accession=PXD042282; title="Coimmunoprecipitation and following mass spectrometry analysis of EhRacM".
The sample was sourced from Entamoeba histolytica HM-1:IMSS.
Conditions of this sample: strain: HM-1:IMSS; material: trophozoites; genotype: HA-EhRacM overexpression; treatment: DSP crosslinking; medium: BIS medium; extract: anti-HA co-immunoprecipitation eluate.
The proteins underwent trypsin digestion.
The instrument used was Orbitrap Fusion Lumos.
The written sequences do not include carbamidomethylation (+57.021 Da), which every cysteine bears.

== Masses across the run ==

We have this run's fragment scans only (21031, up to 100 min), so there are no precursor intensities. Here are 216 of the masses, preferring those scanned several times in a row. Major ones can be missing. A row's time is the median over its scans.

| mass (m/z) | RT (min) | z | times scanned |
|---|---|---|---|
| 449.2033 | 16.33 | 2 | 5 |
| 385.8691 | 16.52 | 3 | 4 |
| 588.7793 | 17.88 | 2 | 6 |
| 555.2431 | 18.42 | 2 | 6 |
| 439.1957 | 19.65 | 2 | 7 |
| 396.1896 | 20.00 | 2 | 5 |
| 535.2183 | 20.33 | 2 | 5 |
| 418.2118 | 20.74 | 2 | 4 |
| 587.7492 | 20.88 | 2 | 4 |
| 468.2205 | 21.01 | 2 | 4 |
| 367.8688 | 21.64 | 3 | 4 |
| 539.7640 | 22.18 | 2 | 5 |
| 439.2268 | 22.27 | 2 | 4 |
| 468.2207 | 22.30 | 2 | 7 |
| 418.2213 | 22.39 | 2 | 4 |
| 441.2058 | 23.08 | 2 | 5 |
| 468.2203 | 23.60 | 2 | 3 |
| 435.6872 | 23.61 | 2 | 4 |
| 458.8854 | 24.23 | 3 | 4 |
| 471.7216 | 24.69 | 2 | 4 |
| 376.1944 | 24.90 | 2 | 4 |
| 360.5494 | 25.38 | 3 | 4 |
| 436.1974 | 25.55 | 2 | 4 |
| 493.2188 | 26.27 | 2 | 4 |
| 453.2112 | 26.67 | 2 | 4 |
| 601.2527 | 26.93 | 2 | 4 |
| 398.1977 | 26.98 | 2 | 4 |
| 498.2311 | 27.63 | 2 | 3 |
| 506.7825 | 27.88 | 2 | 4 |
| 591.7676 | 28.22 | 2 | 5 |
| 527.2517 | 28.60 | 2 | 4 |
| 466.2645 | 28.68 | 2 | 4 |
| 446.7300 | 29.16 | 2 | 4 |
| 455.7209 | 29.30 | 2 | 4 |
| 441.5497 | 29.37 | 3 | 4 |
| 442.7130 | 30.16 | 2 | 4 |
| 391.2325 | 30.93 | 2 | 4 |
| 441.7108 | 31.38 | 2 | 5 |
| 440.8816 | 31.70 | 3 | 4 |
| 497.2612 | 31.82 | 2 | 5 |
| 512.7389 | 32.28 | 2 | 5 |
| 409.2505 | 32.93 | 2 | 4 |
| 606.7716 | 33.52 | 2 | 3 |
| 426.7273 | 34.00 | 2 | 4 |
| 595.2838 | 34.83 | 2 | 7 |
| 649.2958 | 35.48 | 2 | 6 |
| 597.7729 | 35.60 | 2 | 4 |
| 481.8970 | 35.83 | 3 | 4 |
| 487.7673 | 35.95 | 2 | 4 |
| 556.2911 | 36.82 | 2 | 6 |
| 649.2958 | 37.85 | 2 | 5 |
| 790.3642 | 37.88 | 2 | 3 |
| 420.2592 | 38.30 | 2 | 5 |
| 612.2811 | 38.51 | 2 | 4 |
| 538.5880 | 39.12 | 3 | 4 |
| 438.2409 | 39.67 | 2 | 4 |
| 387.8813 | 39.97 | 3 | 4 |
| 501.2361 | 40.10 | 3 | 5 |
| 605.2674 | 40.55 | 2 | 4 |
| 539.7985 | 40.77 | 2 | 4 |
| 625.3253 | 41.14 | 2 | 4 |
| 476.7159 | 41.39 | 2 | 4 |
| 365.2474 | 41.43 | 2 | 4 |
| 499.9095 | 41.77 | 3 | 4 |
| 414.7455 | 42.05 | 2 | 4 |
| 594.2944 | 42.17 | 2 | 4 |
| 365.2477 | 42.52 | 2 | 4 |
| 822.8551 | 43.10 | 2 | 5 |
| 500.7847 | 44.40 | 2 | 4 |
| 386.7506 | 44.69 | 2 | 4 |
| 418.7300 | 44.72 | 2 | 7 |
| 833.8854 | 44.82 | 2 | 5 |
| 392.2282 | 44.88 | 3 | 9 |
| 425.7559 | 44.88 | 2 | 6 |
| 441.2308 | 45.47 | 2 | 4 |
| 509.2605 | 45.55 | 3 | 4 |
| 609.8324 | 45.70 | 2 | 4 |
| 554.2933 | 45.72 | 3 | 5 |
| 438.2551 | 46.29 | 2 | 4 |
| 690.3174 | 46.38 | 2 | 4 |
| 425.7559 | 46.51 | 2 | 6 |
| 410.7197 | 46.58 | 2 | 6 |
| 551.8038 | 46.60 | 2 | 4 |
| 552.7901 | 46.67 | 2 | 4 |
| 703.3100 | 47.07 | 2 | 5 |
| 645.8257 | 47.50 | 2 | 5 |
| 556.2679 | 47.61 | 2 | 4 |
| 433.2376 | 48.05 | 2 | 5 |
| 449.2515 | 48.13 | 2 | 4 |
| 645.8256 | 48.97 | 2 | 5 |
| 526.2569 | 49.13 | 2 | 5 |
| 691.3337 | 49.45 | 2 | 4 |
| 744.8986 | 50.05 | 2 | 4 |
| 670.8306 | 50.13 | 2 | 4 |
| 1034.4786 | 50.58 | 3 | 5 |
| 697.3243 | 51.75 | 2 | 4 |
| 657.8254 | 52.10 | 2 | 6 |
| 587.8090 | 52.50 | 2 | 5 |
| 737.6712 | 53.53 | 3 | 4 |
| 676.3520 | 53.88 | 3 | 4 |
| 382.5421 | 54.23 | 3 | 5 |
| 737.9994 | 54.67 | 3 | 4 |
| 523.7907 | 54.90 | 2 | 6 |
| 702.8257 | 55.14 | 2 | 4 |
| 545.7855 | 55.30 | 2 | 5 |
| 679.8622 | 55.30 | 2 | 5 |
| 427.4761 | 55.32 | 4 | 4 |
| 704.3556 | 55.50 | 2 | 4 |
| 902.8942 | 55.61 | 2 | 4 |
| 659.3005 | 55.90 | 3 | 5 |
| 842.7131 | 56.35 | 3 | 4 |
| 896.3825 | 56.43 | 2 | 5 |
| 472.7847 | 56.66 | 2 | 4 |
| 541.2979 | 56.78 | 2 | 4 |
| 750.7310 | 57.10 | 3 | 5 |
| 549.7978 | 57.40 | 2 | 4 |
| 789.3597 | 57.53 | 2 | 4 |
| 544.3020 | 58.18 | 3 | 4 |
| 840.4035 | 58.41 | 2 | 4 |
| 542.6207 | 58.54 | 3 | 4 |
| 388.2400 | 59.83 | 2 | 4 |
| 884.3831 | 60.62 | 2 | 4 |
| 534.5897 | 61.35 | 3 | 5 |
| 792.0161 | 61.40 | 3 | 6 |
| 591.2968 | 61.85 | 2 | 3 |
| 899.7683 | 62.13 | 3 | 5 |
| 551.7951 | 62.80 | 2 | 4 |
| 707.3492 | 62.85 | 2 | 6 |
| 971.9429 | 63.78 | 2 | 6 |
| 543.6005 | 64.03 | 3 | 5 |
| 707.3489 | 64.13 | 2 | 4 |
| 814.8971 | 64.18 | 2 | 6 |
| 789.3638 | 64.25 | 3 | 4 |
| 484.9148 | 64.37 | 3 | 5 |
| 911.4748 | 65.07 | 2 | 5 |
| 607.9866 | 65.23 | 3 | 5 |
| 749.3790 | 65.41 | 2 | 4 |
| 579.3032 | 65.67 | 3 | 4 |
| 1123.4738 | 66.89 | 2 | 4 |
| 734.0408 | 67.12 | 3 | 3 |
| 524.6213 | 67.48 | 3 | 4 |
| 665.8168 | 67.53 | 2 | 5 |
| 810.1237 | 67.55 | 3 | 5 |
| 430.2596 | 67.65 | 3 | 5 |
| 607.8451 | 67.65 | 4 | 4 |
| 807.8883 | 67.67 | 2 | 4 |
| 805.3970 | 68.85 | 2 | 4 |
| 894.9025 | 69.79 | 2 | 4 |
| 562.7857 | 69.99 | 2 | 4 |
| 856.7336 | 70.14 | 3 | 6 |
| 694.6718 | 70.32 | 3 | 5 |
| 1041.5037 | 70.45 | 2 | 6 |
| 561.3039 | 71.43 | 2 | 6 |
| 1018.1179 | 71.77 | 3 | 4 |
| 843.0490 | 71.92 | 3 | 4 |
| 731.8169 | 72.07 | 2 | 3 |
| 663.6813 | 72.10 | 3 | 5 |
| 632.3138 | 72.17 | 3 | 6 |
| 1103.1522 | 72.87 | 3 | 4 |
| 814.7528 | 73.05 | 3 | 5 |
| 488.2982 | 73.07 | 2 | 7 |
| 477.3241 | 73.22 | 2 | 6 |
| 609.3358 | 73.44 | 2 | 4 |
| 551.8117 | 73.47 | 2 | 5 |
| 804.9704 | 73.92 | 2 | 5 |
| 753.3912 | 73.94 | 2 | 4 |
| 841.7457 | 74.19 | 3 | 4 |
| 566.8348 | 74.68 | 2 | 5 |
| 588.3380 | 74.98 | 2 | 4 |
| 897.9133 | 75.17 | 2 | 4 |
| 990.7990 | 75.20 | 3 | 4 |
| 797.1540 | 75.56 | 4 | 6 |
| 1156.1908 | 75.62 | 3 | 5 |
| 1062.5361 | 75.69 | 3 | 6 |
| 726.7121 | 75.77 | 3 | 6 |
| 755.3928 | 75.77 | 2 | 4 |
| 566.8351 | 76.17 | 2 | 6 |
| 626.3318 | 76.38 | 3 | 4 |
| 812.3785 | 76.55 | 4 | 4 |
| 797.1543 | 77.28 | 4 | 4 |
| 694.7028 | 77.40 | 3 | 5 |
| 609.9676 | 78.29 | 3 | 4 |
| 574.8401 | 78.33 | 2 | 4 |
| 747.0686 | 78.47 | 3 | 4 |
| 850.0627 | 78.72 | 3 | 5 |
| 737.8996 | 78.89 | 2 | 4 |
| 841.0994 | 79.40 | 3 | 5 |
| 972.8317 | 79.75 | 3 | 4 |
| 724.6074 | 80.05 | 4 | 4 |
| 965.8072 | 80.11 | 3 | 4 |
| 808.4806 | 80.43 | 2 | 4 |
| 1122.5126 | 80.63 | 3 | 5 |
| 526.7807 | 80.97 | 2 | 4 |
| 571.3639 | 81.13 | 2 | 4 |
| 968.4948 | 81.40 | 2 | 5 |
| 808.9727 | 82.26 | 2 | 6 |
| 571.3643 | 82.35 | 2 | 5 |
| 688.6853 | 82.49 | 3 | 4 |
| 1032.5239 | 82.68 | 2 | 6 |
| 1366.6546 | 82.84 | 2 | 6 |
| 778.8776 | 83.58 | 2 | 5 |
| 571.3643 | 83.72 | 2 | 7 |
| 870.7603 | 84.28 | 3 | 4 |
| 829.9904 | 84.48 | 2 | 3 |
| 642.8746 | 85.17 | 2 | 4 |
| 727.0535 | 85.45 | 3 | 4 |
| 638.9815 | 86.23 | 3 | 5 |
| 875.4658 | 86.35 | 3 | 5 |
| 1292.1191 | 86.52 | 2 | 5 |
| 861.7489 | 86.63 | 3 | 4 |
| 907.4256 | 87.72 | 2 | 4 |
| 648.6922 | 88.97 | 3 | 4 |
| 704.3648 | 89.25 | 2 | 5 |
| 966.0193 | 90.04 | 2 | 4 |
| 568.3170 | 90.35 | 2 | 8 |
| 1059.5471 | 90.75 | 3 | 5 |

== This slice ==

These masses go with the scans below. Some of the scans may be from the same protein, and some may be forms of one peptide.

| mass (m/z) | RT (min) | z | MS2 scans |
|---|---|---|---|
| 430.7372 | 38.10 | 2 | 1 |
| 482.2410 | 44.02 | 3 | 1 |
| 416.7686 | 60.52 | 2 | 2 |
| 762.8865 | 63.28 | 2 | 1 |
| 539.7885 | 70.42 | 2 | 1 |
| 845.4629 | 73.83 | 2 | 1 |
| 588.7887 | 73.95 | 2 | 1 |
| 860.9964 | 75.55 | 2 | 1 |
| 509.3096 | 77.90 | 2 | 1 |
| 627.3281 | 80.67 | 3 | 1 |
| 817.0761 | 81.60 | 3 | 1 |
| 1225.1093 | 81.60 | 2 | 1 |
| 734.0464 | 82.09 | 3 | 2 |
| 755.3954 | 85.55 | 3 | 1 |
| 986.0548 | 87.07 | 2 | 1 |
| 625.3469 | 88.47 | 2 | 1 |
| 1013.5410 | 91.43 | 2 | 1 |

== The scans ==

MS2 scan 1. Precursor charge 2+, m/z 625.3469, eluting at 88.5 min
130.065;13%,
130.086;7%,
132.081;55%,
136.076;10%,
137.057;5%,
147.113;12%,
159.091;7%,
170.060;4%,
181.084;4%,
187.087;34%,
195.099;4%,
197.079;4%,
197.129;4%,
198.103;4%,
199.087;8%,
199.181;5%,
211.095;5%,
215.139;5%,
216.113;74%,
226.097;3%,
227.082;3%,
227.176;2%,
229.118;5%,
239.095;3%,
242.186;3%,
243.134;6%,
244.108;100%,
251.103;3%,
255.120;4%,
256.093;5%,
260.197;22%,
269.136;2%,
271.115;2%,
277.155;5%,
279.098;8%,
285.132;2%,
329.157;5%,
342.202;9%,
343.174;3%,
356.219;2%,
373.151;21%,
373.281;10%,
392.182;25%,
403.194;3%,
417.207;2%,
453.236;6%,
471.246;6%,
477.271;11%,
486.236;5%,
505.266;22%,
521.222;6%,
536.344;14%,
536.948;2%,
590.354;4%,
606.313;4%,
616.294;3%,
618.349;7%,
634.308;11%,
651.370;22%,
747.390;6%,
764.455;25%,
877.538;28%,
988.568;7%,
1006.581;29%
Best match: GWELIDYILK (secure)
Protein: HECT-type E3 ubiquitin transferase (EHI_011530, C4M9I9)
What each peak is: 244.11 [b2], 216.11 [a2], 1006.58 [y8], 877.54 [y7], 392.18 [int IDY], 764.46 [y6], 260.20 [y2], 651.37 [y5], 505.27 [int LIDY], 373.15 [b3], 536.34 [y4], 147.11 [y1], 136.08 [immonium Y], 373.28 [y3], 342.20 [int LID], 279.10 [int DY], 159.09 [immonium W], 130.09 [y1-NH3], 988.57 [y8-H2O], 471.25 [int ELID], 243.13 [int EL], 199.18 [int LI-CO], 229.12 [int ID], 215.14 [int EL-CO], 277.16 [int YI], 486.24 [b4], 251.10 [int DY-CO], 242.19 [y2-H2O], 226.10 [b2-H2O], 227.18 [int LI], 356.22 [int ELI]

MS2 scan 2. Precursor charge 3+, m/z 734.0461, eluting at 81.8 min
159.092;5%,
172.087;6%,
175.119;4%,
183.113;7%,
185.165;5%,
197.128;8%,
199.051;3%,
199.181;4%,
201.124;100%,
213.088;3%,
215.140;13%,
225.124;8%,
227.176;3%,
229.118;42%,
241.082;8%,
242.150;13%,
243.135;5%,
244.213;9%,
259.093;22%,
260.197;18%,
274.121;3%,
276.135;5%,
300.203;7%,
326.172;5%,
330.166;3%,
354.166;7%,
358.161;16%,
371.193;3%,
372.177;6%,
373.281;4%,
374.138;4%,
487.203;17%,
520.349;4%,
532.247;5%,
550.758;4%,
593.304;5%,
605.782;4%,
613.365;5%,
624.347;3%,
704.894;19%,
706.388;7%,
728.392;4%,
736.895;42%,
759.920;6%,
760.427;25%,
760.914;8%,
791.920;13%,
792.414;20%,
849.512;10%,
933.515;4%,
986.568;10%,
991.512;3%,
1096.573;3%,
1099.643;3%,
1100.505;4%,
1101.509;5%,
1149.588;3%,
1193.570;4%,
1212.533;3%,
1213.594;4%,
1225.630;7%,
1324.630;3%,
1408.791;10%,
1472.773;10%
Best match: DLEEIQPEM(+15.99)LHSLEFILK (secure)
Protein: HECT-type E3 ubiquitin transferase (EHI_011530, C4M9I9)
What each peak is: 201.12 [a2], 736.90 [y12²⁺], 229.12 [b2], 259.09 [int EE], 792.41 [y13-NH3²⁺], 704.89 [y12-CH4SO²⁺], 260.20 [y2], 487.20 [b4], 358.16 [b3], 791.92 [y13-H2O²⁺], 215.14 [int LE-CO], 242.15 [int IQ], 1472.77 [y12], 849.51 [y7], 1408.79 [y12-CH4SO], 986.57 [y8], 241.08 [int EE-H2O], 225.12 [int LE-H2O], 354.17 [int LEE-H2O], 372.18 [int LEE], 243.14 [int LE], 199.18 [int IL-CO], 374.14 [int PEM(+15.99)], 520.35 [y4], 373.28 [y3], 371.19 [int EIQ], 227.18 [int IL], 330.17 [a3], 1099.64 [y9]

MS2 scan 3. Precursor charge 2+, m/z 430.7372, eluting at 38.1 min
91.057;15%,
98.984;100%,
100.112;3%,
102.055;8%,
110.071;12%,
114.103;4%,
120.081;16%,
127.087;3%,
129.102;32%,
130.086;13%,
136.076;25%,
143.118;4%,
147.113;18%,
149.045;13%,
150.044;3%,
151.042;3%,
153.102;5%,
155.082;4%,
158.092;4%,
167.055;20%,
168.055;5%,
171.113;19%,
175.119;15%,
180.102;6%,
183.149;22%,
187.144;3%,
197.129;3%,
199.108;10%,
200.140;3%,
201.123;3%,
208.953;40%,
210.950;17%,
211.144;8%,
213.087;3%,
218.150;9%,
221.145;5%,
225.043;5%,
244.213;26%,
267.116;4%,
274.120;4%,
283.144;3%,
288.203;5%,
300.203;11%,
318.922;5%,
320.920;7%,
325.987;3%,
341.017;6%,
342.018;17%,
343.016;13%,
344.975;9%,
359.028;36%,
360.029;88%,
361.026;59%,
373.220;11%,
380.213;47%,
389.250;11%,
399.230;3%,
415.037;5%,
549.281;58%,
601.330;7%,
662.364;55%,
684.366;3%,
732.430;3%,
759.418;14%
Best match: TPLCTLR (secure)
Protein: HECT-type E3 ubiquitin transferase (EHI_011530, C4M9I9)
What each peak is: 549.28 [y4], 662.36 [y5], 380.21 [y6²⁺], 171.11 [a2], 175.12 [y1], 759.42 [y6], 389.25 [y3], 199.11 [b2], 288.20 [y2], 158.09 [y1-NH3]

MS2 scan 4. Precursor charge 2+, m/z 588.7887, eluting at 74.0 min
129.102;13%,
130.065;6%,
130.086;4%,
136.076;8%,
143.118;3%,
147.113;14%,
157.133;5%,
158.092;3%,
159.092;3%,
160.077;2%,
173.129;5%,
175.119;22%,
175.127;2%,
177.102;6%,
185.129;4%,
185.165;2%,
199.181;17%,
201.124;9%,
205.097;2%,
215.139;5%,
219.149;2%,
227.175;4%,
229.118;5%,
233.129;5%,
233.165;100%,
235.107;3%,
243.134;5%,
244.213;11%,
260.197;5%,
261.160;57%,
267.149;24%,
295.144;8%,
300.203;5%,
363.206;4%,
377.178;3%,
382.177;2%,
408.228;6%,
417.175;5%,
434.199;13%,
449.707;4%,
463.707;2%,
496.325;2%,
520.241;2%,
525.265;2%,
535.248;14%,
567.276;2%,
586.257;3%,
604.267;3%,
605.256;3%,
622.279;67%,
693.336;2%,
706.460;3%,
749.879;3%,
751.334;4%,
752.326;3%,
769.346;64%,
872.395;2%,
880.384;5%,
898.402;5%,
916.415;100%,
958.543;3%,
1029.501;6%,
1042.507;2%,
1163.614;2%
Best match: FLFFSTGSDR (secure)
Protein: HECT-type E3 ubiquitin transferase (EHI_011530, C4M9I9)
What each peak is: 233.17 [a2], 916.42 [y8], 622.28 [y6], 769.35 [y7], 261.16 [b2], 267.15 [int FF-CO], 175.12 [y1], 535.25 [y5], 434.20 [y4], 295.14 [int FF], 408.23 [b3], 1029.50 [y9], 417.18 [y4-NH3], 898.40 [y8-H2O], 751.33 [y7-H2O], 449.71 [y8-H2O²⁺], 235.11 [int FS], 604.27 [y6-H2O], 752.33 [y7-NH3], 377.18 [y3], 605.26 [y6-NH3], 158.09 [y1-NH3], 382.18 [int FFS]

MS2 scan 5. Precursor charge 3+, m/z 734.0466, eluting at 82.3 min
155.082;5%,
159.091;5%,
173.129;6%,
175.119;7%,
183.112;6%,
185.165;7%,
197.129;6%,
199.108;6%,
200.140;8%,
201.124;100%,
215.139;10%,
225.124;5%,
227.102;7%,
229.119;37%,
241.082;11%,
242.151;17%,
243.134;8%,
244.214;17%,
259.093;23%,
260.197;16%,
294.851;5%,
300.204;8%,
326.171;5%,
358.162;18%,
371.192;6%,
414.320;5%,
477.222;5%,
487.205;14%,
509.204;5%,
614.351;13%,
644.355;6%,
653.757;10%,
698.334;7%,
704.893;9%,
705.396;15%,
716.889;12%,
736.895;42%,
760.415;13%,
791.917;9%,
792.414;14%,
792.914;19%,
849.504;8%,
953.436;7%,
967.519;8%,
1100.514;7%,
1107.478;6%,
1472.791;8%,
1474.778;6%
Same precursor as scan 2. The peaks in common include scan 2's b2, b3, b4, y2, y7, y12 and y12²⁺.
Best match: DLEEIQPEM(+15.99)LHSLEFILK (probable)
Protein: HECT-type E3 ubiquitin transferase (EHI_011530, C4M9I9)
What each peak is: 201.12 [a2], 736.90 [y12²⁺], 229.12 [b2], 259.09 [int EE], 792.91 [y13-NH3²⁺ 13C], 358.16 [b3], 242.15 [int IQ], 260.20 [y2], 705.40 [y12-CH4SO²⁺ 13C], 792.41 [y13-NH3²⁺], 487.21 [b4], 241.08 [int EE-H2O], 215.14 [int LE-CO], 791.92 [y13-H2O²⁺], 704.89 [y12-CH4SO²⁺], 243.13 [int LE], 1472.79 [y12], 849.50 [y7], 227.10 [int PE], 199.11 [int PE-CO], 371.19 [int EIQ], 225.12 [int LE-H2O]

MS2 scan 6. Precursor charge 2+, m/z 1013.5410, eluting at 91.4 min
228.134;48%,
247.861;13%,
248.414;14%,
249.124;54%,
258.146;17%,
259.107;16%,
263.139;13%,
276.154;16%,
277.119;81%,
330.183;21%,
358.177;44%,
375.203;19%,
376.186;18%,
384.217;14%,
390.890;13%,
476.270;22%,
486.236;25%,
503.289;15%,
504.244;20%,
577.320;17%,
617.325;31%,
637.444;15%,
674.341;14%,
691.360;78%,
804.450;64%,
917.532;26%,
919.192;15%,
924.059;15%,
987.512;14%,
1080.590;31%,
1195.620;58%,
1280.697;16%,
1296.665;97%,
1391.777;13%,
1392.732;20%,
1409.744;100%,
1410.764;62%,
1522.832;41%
Best match: EFVQLLTDYILNTSIEK (secure)
Protein: HECT-type E3 ubiquitin transferase (EHI_011530, C4M9I9)
What each peak is: 1409.74 [y12], 1296.67 [y11], 277.12 [b2], 691.36 [y6], 804.45 [y7], 1195.62 [y10], 249.12 [a2], 228.13 [int VQ], 358.18 [b3-H2O], 1522.83 [y13], 617.33 [b5], 1080.59 [y9], 917.53 [y8], 486.24 [b4-H2O], 476.27 [y4], 504.24 [b4], 1392.73 [y12-NH3], 375.20 [int FVQ], 376.19 [b3], 577.32 [y5], 258.15 [y2-H2O], 276.15 [y2], 259.11 [b2-H2O]

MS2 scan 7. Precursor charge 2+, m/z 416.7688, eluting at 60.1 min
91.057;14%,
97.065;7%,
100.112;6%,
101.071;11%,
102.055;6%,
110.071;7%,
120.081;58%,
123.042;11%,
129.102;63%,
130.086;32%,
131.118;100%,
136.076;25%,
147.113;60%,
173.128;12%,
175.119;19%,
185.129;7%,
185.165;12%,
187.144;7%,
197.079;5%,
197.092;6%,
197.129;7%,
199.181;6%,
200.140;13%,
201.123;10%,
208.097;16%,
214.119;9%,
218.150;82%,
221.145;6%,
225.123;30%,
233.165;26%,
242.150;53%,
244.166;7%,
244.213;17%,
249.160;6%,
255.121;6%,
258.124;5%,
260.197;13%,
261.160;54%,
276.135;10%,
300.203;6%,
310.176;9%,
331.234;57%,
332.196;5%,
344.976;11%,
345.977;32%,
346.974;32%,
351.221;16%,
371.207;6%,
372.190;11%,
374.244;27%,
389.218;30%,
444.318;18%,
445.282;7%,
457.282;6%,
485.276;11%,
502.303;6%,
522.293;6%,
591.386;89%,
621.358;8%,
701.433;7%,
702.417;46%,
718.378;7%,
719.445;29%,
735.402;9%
Best match: LQFIIAK (secure)
Protein: HECT-type E3 ubiquitin transferase (EHI_011530, C4M9I9)
What each peak is: 591.39 [y5], 218.15 [y2], 129.10 [y1-H2O], 147.11 [y1], 120.08 [immonium F], 331.23 [y3], 261.16 [int FI], 242.15 [b2], 702.42 [y6-NH3], 130.09 [y1-NH3], 389.22 [b3], 225.12 [b2-NH3], 719.45 [y6], 374.24 [int FII], 233.17 [int FI-CO], 444.32 [y4], 200.14 [y2-H2O], 372.19 [b3-NH3], 485.28 [b4-NH3], 101.07 [immonium Q], 201.12 [y2-NH3], 276.14 [int QF], 185.13 [int IA], 445.28 [int FIIA], 502.30 [b4], 371.21 [b3-H2O]

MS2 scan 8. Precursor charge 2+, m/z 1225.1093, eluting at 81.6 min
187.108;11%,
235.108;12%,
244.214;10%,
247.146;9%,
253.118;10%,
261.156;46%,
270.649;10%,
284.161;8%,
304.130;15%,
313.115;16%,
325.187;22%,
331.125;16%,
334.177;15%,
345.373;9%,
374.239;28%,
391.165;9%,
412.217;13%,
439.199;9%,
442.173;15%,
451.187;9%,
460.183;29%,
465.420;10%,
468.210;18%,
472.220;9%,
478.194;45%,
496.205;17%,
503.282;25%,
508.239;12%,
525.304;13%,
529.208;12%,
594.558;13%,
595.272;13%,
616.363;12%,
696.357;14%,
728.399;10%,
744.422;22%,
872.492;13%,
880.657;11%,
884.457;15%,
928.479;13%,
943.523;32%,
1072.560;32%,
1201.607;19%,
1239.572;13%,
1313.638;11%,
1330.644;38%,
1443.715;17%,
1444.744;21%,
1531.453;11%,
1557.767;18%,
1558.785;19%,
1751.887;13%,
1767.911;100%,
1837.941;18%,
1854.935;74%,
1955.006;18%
Best match: SSSSFVSPLNIEEEAQQLEINK (secure)
Protein: HECT-type E3 ubiquitin transferase (EHI_011530, C4M9I9)
What each peak is: 1767.91 [y15], 1854.94 [y16], 261.16 [y2], 478.19 [b5-H2O], 1330.64 [y11], 1072.56 [y9], 943.52 [y8], 374.24 [y3], 503.28 [y4], 744.42 [y6], 325.19 [int PLN], 1201.61 [y10], 1837.94 [y16-NH3], 468.21 [a5], 1557.77 [y13], 496.21 [b5], 1443.72 [y12], 331.13 [b4-H2O], 884.46 [y15²⁺], 334.18 [int SFV], 696.36 [int PLNIEE], 872.49 [y7], 412.22 [int SPLN], 595.27 [b6], 235.11 [int SF], 616.36 [y5], 187.11 [int VS], 1313.64 [y11-NH3], 247.15 [int FV], 284.16 [int VSP]

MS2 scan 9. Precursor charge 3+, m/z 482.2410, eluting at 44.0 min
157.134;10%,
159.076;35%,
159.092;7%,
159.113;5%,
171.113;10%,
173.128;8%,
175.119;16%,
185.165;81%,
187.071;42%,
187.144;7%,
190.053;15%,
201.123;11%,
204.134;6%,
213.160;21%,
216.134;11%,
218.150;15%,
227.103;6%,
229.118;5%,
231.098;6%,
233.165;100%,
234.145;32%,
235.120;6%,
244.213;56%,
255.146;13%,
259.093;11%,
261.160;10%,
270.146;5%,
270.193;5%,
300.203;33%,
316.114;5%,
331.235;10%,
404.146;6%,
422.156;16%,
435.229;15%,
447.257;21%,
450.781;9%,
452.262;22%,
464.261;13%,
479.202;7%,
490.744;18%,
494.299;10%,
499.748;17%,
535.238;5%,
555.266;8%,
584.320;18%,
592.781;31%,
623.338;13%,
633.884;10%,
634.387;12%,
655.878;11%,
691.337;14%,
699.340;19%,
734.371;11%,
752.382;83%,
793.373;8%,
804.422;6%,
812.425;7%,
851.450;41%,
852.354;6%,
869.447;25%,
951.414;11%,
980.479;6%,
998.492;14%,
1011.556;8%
Best match: FIGEEGLDHGGVSK (secure)
Protein: HECT-type E3 ubiquitin transferase (EHI_011530, C4M9I9)
What each peak is: 233.17 [a2], 234.15 [y2], 592.78 [y12²⁺], 869.45 [y9], 447.26 [y5], 699.34 [y7], 584.32 [y6], 490.74 [y10-H2O²⁺], 499.75 [y10²⁺], 435.23 [y9²⁺], 998.49 [y10], 216.13 [y2-H2O], 261.16 [b2], 555.27 [y11-H2O²⁺], 812.43 [y8], 980.48 [y10-H2O], 316.11 [int GEE]
Apparently also in the isolation window: IVEEYLAK, charge 2, m/z 482.77; its peaks: 213.16 [b2], 218.15 [y2], 331.24 [y3], 494.30 [y4], 623.34 [y5], 752.38 [y6], 851.45 [y7]

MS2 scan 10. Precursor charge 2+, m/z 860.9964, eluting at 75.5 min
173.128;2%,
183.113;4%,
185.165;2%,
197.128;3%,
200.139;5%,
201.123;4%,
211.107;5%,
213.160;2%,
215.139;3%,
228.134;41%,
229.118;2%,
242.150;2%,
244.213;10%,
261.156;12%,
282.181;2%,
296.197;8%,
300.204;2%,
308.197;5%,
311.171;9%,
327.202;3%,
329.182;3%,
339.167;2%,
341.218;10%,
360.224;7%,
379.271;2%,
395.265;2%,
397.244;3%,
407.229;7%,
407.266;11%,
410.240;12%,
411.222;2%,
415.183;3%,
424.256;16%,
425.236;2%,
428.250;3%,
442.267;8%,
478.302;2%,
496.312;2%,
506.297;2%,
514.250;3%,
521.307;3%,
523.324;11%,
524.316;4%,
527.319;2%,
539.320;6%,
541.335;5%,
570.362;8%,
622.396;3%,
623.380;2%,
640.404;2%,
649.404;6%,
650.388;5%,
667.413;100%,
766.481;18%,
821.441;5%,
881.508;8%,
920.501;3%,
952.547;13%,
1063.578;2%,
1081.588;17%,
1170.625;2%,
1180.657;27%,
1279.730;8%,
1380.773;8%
Best match: LNLTVVEADVPPLVNK (secure)
Protein: TBC1 domain family member 23 (EHI_126040, C4LVY9)
What each peak is: 667.41 [y6], 228.13 [b2], 1180.66 [y11], 766.48 [y7], 1081.59 [y10], 424.26 [b4-H2O], 952.55 [y9], 261.16 [y2], 523.32 [b5-H2O], 407.27 [int VPPL], 341.22 [b3], 311.17 [int NLT-H2O], 1380.77 [y13], 881.51 [y8], 1279.73 [y12], 442.27 [b4], 570.36 [y5], 360.22 [y3], 650.39 [y6-NH3], 308.20 [int PPL], 200.14 [a2], 541.34 [b5], 211.11 [b2-NH3], 201.12 [int TV], 183.11 [int TV-H2O], 622.40 [b6-H2O], 521.31 [int PPLVN], 215.14 [int LT], 329.18 [int NLT], 197.13 [int VP], 327.20 [int LVN], 428.25 [int NLTV], 415.18 [int VEAD], 623.38 [b6-NH3], 229.12 [int VE], 173.13 [int TV-CO], 185.17 [int LV-CO], 425.24 [b4-NH3], 640.40 [b6], 1063.58 [y10-H2O], 213.16 [int LV]

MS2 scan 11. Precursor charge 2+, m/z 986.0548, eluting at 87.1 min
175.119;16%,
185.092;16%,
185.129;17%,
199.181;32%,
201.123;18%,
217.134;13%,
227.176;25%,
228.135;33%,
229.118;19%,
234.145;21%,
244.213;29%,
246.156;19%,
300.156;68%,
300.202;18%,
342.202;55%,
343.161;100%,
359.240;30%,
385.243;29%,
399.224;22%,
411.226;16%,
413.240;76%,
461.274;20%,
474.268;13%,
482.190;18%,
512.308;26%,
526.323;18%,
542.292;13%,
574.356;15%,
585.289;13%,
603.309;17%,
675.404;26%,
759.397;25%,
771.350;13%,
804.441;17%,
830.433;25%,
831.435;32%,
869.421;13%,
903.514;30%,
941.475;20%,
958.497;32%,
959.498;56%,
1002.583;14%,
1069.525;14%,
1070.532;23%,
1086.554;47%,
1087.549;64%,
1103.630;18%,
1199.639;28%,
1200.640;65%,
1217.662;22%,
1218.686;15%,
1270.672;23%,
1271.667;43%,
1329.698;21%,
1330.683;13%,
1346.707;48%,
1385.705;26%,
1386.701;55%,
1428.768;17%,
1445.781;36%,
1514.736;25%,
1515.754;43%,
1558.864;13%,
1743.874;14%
Best match: ILDALVENTVVETLNISK (secure)
Protein: Ras-GAP domain-containing protein (EHI_174140, C4M262)
What each peak is: 343.16 [int VEN], 413.24 [b4], 300.16 [int LDA], 1200.64 [y11-NH3], 342.20 [b3], 1346.71 [y12], 1445.78 [y13], 199.18 [a2], 903.51 [y8], 385.24 [a4], 675.40 [y6], 227.18 [b2], 1217.66 [y11], 399.22 [int DALV], 234.15 [y2], 1329.70 [y12-NH3], 461.27 [y4], 526.32 [b5], 1103.63 [y10], 804.44 [y7], 1428.77 [y13-NH3], 574.36 [y5], 1002.58 [y9], 1558.86 [y14]

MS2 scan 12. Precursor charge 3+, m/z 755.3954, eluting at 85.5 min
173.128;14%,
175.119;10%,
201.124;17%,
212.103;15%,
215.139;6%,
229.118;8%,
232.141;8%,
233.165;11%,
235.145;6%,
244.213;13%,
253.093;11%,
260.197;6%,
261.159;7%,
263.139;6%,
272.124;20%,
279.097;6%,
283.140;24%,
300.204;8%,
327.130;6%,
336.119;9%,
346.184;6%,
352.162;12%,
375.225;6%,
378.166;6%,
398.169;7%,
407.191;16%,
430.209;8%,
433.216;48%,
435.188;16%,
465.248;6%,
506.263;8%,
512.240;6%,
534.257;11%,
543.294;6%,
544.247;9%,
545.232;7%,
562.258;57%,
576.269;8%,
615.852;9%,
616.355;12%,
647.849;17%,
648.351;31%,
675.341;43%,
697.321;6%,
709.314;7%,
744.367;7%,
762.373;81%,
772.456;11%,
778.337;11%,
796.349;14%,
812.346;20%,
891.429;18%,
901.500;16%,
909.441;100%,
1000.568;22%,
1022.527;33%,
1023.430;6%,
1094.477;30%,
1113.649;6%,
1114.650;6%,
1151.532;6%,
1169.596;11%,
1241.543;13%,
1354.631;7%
Best match: DHVLEDSLNQLVEANIVDLK (secure)
Protein: HECT-type E3 ubiquitin transferase (EHI_011530, C4M9I9)
What each peak is: 1000.57 [y9], 891.43 [b8-H2O], 901.50 [y8], 796.35 [b7], 352.16 [b3], 772.46 [y7], 778.34 [b7-H2O], 253.09 [b2], 576.27 [b10²⁺], 709.31 [b6], 375.23 [y3], 465.25 [b4], 1151.53 [b10], 512.24 [b9²⁺], 1114.65 [y10 13C], 1113.65 [y10], 260.20 [y2]

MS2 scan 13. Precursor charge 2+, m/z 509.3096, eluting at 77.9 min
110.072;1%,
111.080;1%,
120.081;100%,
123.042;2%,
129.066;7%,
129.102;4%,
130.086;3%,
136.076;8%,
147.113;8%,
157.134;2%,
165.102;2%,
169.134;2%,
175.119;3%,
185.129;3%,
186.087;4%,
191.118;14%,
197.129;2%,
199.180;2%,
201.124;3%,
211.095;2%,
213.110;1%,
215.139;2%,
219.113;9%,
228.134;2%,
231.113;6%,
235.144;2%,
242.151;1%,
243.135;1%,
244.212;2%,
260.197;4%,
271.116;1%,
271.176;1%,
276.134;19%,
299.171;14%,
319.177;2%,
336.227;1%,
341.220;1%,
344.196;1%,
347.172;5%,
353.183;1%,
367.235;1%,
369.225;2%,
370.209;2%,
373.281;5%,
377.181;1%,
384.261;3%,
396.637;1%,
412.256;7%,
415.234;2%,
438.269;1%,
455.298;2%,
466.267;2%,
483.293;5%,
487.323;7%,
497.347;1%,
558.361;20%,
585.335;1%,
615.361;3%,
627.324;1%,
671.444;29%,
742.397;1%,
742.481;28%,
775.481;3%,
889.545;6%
Best match: GAFALANLLK (secure)
Protein: Ras-GAP domain-containing protein (EHI_174140, C4M262)
What each peak is: 120.08 [immonium F], 671.44 [y6], 742.48 [y7], 558.36 [y5], 276.13 [b3], 191.12 [int AF-CO], 299.17 [int LAN], 219.11 [int AF], 147.11 [y1], 129.07 [b2], 412.26 [int LANL], 487.32 [y4], 889.55 [y8], 347.17 [b4], 373.28 [y3], 129.10 [y1-H2O], 260.20 [y2], 186.09 [int AN], 130.09 [y1-NH3], 185.13 [int AL], 370.21 [int ALAN], 228.13 [int NL], 157.13 [int AL-CO], 319.18 [a4], 627.32 [b7-H2O], 336.23 [y6²⁺], 341.22 [int NLL]

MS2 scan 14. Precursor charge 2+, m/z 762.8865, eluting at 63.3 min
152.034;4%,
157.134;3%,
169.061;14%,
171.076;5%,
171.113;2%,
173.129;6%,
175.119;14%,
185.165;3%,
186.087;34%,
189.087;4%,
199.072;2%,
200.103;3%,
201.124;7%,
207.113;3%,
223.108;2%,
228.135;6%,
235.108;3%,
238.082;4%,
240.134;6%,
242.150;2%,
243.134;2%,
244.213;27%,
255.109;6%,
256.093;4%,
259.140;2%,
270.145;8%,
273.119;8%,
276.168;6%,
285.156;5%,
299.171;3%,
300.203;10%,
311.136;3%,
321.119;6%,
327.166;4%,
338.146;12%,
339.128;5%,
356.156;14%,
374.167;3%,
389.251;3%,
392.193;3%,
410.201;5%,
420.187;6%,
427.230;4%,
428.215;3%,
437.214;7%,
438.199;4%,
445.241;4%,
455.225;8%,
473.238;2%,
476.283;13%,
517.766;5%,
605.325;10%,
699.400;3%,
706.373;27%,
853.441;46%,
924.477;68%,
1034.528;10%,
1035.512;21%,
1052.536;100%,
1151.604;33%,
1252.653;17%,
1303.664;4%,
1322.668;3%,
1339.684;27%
Best match: GQSTVQAFTESITR (secure)
Protein: HECT-type E3 ubiquitin transferase (EHI_011530, C4M9I9)
What each peak is: 1052.54 [y9], 924.48 [y8], 853.44 [y7], 186.09 [b2], 1151.60 [y10], 1339.68 [y12], 706.37 [y6], 1035.51 [y9-NH3], 1252.65 [y11], 169.06 [b2-NH3], 356.16 [b4-H2O], 175.12 [y1], 476.28 [y4], 1034.53 [y9-H2O], 605.33 [y5], 455.23 [b5-H2O], 273.12 [b3], 201.12 [int TV], 173.13 [int TV-CO], 255.11 [b3-H2O], 228.14 [int VQ], 276.17 [y2], 171.08 [int ST-H2O], 517.77 [y9-H2O²⁺], 256.09 [b3-NH3], 189.09 [int ST], 445.24 [a5], 1322.67 [y12-NH3], 200.10 [int QA], 374.17 [b4], 299.17 [int VQA], 389.25 [y3], 473.24 [b5], 259.14 [y2-NH3]

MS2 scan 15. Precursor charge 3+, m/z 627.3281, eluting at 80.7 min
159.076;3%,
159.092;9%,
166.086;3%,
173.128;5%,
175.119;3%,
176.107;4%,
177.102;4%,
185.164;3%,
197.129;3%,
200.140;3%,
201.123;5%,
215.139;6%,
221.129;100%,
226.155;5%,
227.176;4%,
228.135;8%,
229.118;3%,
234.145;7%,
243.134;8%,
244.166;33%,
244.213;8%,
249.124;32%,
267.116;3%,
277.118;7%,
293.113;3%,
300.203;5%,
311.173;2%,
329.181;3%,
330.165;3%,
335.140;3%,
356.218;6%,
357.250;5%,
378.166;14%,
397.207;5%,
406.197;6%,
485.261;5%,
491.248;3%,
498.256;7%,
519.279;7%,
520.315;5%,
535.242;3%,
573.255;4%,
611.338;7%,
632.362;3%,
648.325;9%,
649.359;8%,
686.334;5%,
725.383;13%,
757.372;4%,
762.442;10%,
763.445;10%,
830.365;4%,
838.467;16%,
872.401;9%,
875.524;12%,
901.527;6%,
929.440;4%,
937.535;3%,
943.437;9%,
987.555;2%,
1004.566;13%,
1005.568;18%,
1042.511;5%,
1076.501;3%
Best match: DKAEELADAVLNLTYSK (secure)
Protein: Ras-GAP domain-containing protein (EHI_174140, C4M262)
What each peak is: 838.47 [y7], 725.38 [y6], 943.44 [b9], 872.40 [b8], 611.34 [y5], 498.26 [y4], 234.15 [y2], 686.33 [b6], 397.21 [y3], 1042.51 [b10], 573.26 [b5], 757.37 [b7], 937.54 [y8]
Apparently also in the isolation window: TFELIEYLPK, charge 2, m/z 626.85; its peaks: 244.17 [y2], 249.12 [b2], 357.25 [y3], 378.17 [b3], 491.25 [b4], 520.32 [y4], 649.36 [y5], 762.44 [y6], 875.52 [y7], 1004.57 [y8]

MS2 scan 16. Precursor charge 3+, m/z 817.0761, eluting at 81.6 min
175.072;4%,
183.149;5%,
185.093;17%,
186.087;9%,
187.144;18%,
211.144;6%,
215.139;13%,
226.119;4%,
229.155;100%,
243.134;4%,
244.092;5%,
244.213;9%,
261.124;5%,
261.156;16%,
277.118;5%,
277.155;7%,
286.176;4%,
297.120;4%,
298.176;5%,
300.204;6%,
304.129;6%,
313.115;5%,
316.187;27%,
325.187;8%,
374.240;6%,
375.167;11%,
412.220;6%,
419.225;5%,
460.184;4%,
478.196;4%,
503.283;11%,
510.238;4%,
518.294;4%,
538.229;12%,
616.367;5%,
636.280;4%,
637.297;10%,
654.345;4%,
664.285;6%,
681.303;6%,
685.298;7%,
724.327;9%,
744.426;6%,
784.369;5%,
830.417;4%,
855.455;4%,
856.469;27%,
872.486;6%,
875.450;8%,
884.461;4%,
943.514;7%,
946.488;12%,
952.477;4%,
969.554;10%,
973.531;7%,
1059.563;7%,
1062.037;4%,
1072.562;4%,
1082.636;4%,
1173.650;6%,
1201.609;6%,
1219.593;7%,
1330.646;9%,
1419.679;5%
Same neutral mass as scan 8, at another charge and at about the same time. Recurring here: scan 8's y5, y6, y7, y8, y9, y10, y11 and y15²⁺.
Best match: SSSSFVSPLNIEEEAQQLEINK (secure)
Protein: HECT-type E3 ubiquitin transferase (EHI_011530, C4M9I9)
What each peak is: 261.16 [y2], 503.28 [y4], 1330.65 [y11], 875.45 [y15-H2O²⁺], 943.51 [y8], 374.24 [y3], 744.43 [y6], 872.49 [y7], 1201.61 [y10], 616.37 [y5], 244.09 [b3-H2O], 1072.56 [y9], 478.20 [b5-H2O], 884.46 [y15²⁺], 175.07 [b2], 855.46 [y7-NH3]
Apparently also in the isolation window: TLAECLADEIVNASK, charge 2, m/z 817.41; its peaks: 215.14 [b2], 286.18 [b3], 419.23 [y4], 518.29 [y5], 946.49 [y9], 1059.56 [y10], 1219.59 [y11], 1419.68 [y13]

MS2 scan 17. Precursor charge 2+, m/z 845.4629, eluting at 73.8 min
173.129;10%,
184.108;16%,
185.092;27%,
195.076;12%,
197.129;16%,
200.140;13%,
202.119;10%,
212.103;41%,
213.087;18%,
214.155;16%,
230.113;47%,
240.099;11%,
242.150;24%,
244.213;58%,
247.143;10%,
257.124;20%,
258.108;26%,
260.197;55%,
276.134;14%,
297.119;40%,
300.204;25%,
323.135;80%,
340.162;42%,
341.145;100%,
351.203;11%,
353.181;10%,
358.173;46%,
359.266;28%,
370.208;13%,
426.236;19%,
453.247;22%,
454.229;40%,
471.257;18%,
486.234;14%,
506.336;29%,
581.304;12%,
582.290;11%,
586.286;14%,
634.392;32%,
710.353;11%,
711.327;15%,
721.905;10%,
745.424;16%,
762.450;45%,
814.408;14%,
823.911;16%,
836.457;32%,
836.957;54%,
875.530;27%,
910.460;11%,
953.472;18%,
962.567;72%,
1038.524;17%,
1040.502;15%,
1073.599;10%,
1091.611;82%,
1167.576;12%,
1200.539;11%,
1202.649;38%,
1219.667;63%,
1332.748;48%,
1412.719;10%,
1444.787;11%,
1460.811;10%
Best match: QTQLQESIQQFVIK (secure)
Protein: Leucine-rich repeat containing protein (EHI_141380, C4LW23)
What each peak is: 341.15 [b3-NH3], 1091.61 [y9], 962.57 [y8], 1219.67 [y10], 260.20 [y2], 836.96 [parent-NH3²⁺], 1332.75 [y11], 230.11 [b2], 358.17 [b3], 762.45 [y6], 340.16 [b3-H2O], 212.10 [b2-H2O], 454.23 [b4-NH3], 1202.65 [y10-NH3], 836.46 [parent-H2O²⁺], 634.39 [y5], 506.34 [y4], 359.27 [y3], 875.53 [y7], 258.11 [int QE], 242.15 [int QL], 453.25 [b4-H2O], 257.12 [int QQ], 213.09 [b2-NH3], 471.26 [b4], 1038.52 [b9-H2O], 745.42 [y6-NH3], 214.16 [int QL-CO], 711.33 [b6-NH3], 276.13 [int QF], 370.21 [int QLQ], 581.30 [b5-H2O], 240.10 [int QE-H2O], 582.29 [b5-NH3], 910.46 [b8-H2O], 710.35 [b6-H2O], 1460.81 [y12], 247.14 [int FV], 1073.60 [y9-H2O], 1412.72 [b12-H2O], 202.12 [a2], 721.91 [y12-H2O²⁺]

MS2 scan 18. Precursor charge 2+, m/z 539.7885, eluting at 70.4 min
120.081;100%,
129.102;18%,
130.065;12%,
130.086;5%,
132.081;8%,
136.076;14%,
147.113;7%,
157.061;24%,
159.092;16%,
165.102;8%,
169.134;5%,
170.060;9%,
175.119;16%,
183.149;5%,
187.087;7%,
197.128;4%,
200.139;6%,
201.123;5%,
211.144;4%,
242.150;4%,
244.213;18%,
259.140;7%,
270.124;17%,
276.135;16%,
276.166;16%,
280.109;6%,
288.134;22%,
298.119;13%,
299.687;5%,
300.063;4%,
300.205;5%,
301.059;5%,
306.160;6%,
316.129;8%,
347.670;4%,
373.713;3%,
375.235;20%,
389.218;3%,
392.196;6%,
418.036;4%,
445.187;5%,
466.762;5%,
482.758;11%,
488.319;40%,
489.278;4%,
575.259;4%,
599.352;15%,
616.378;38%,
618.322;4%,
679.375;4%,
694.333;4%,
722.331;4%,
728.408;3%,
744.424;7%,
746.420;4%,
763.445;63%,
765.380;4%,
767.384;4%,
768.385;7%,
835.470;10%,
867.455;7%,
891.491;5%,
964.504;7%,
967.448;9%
Best match: EWFQLVTR (secure)
Protein: HECT-type E3 ubiquitin transferase (EHI_011530, C4M9I9)
What each peak is: 120.08 [immonium F], 763.45 [y6], 488.32 [y4], 616.38 [y5], 288.13 [a2], 375.24 [y3], 159.09 [immonium W], 276.17 [y2], 276.14 [int FQ], 175.12 [y1], 599.35 [y5-NH3], 298.12 [b2-H2O], 316.13 [b2], 259.14 [y2-NH3], 299.69 [y5-H2O²⁺], 445.19 [b3-H2O], 201.12 [int VT], 746.42 [y6-NH3], 242.15 [int QL], 389.22 [int FQL], 373.71 [y6-NH3²⁺]

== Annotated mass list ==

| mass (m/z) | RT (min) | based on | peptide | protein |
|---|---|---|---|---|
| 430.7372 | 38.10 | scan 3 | TPLCTLR | HECT-type E3 ubiquitin transferase (C4M9I9) |
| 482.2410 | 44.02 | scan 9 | FIGEEGLDHGGVSK | HECT-type E3 ubiquitin transferase (C4M9I9) |
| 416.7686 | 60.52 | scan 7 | LQFIIAK | HECT-type E3 ubiquitin transferase (C4M9I9) |
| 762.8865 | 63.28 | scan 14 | GQSTVQAFTESITR | HECT-type E3 ubiquitin transferase (C4M9I9) |
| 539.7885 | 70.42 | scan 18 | EWFQLVTR | HECT-type E3 ubiquitin transferase (C4M9I9) |
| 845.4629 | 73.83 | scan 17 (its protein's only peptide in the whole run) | QTQLQESIQQFVIK | Leucine-rich repeat containing protein (C4LW23) (rests on one peptide) |
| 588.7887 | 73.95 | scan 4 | FLFFSTGSDR | HECT-type E3 ubiquitin transferase (C4M9I9) |
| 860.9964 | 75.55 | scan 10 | LNLTVVEADVPPLVNK | TBC1 domain family member 23 (C4LVY9) |
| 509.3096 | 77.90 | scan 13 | GAFALANLLK | Ras-GAP domain-containing protein (C4M262) |
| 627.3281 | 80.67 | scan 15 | DKAEELADAVLNLTYSK | Ras-GAP domain-containing protein (C4M262) |
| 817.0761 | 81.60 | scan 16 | SSSSFVSPLNIEEEAQQLEINK | HECT-type E3 ubiquitin transferase (C4M9I9) |
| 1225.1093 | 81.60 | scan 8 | SSSSFVSPLNIEEEAQQLEINK | HECT-type E3 ubiquitin transferase (C4M9I9) |
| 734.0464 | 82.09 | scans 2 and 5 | DLEEIQPEM(+15.99)LHSLEFILK | HECT-type E3 ubiquitin transferase (C4M9I9) |
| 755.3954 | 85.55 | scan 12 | DHVLEDSLNQLVEANIVDLK | HECT-type E3 ubiquitin transferase (C4M9I9) |
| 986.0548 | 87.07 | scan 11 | ILDALVENTVVETLNISK | Ras-GAP domain-containing protein (C4M262) |
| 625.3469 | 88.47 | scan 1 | GWELIDYILK | HECT-type E3 ubiquitin transferase (C4M9I9) |
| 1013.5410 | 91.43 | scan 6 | EFVQLLTDYILNTSIEK | HECT-type E3 ubiquitin transferase (C4M9I9) |

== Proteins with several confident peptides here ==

- Scans 1, 2, 3, 4, 5, 6, 7, 8, 9, 12, 14, 16 and 18: 11 peptides of HECT-type E3 ubiquitin transferase (EHI_011530, C4M9I9). These scans cover residues 32-60, 107-116, 294-307, 322-341, 348-369, 438-455, 500-516, 592-601 and 610-616 of its 661 residues.
- Scans 11, 13 and 15: 3 peptides of Ras-GAP domain-containing protein (EHI_174140, C4M262). These scans cover residues 280-296, 1064-1081 and 1151-1160 of its 1231 residues.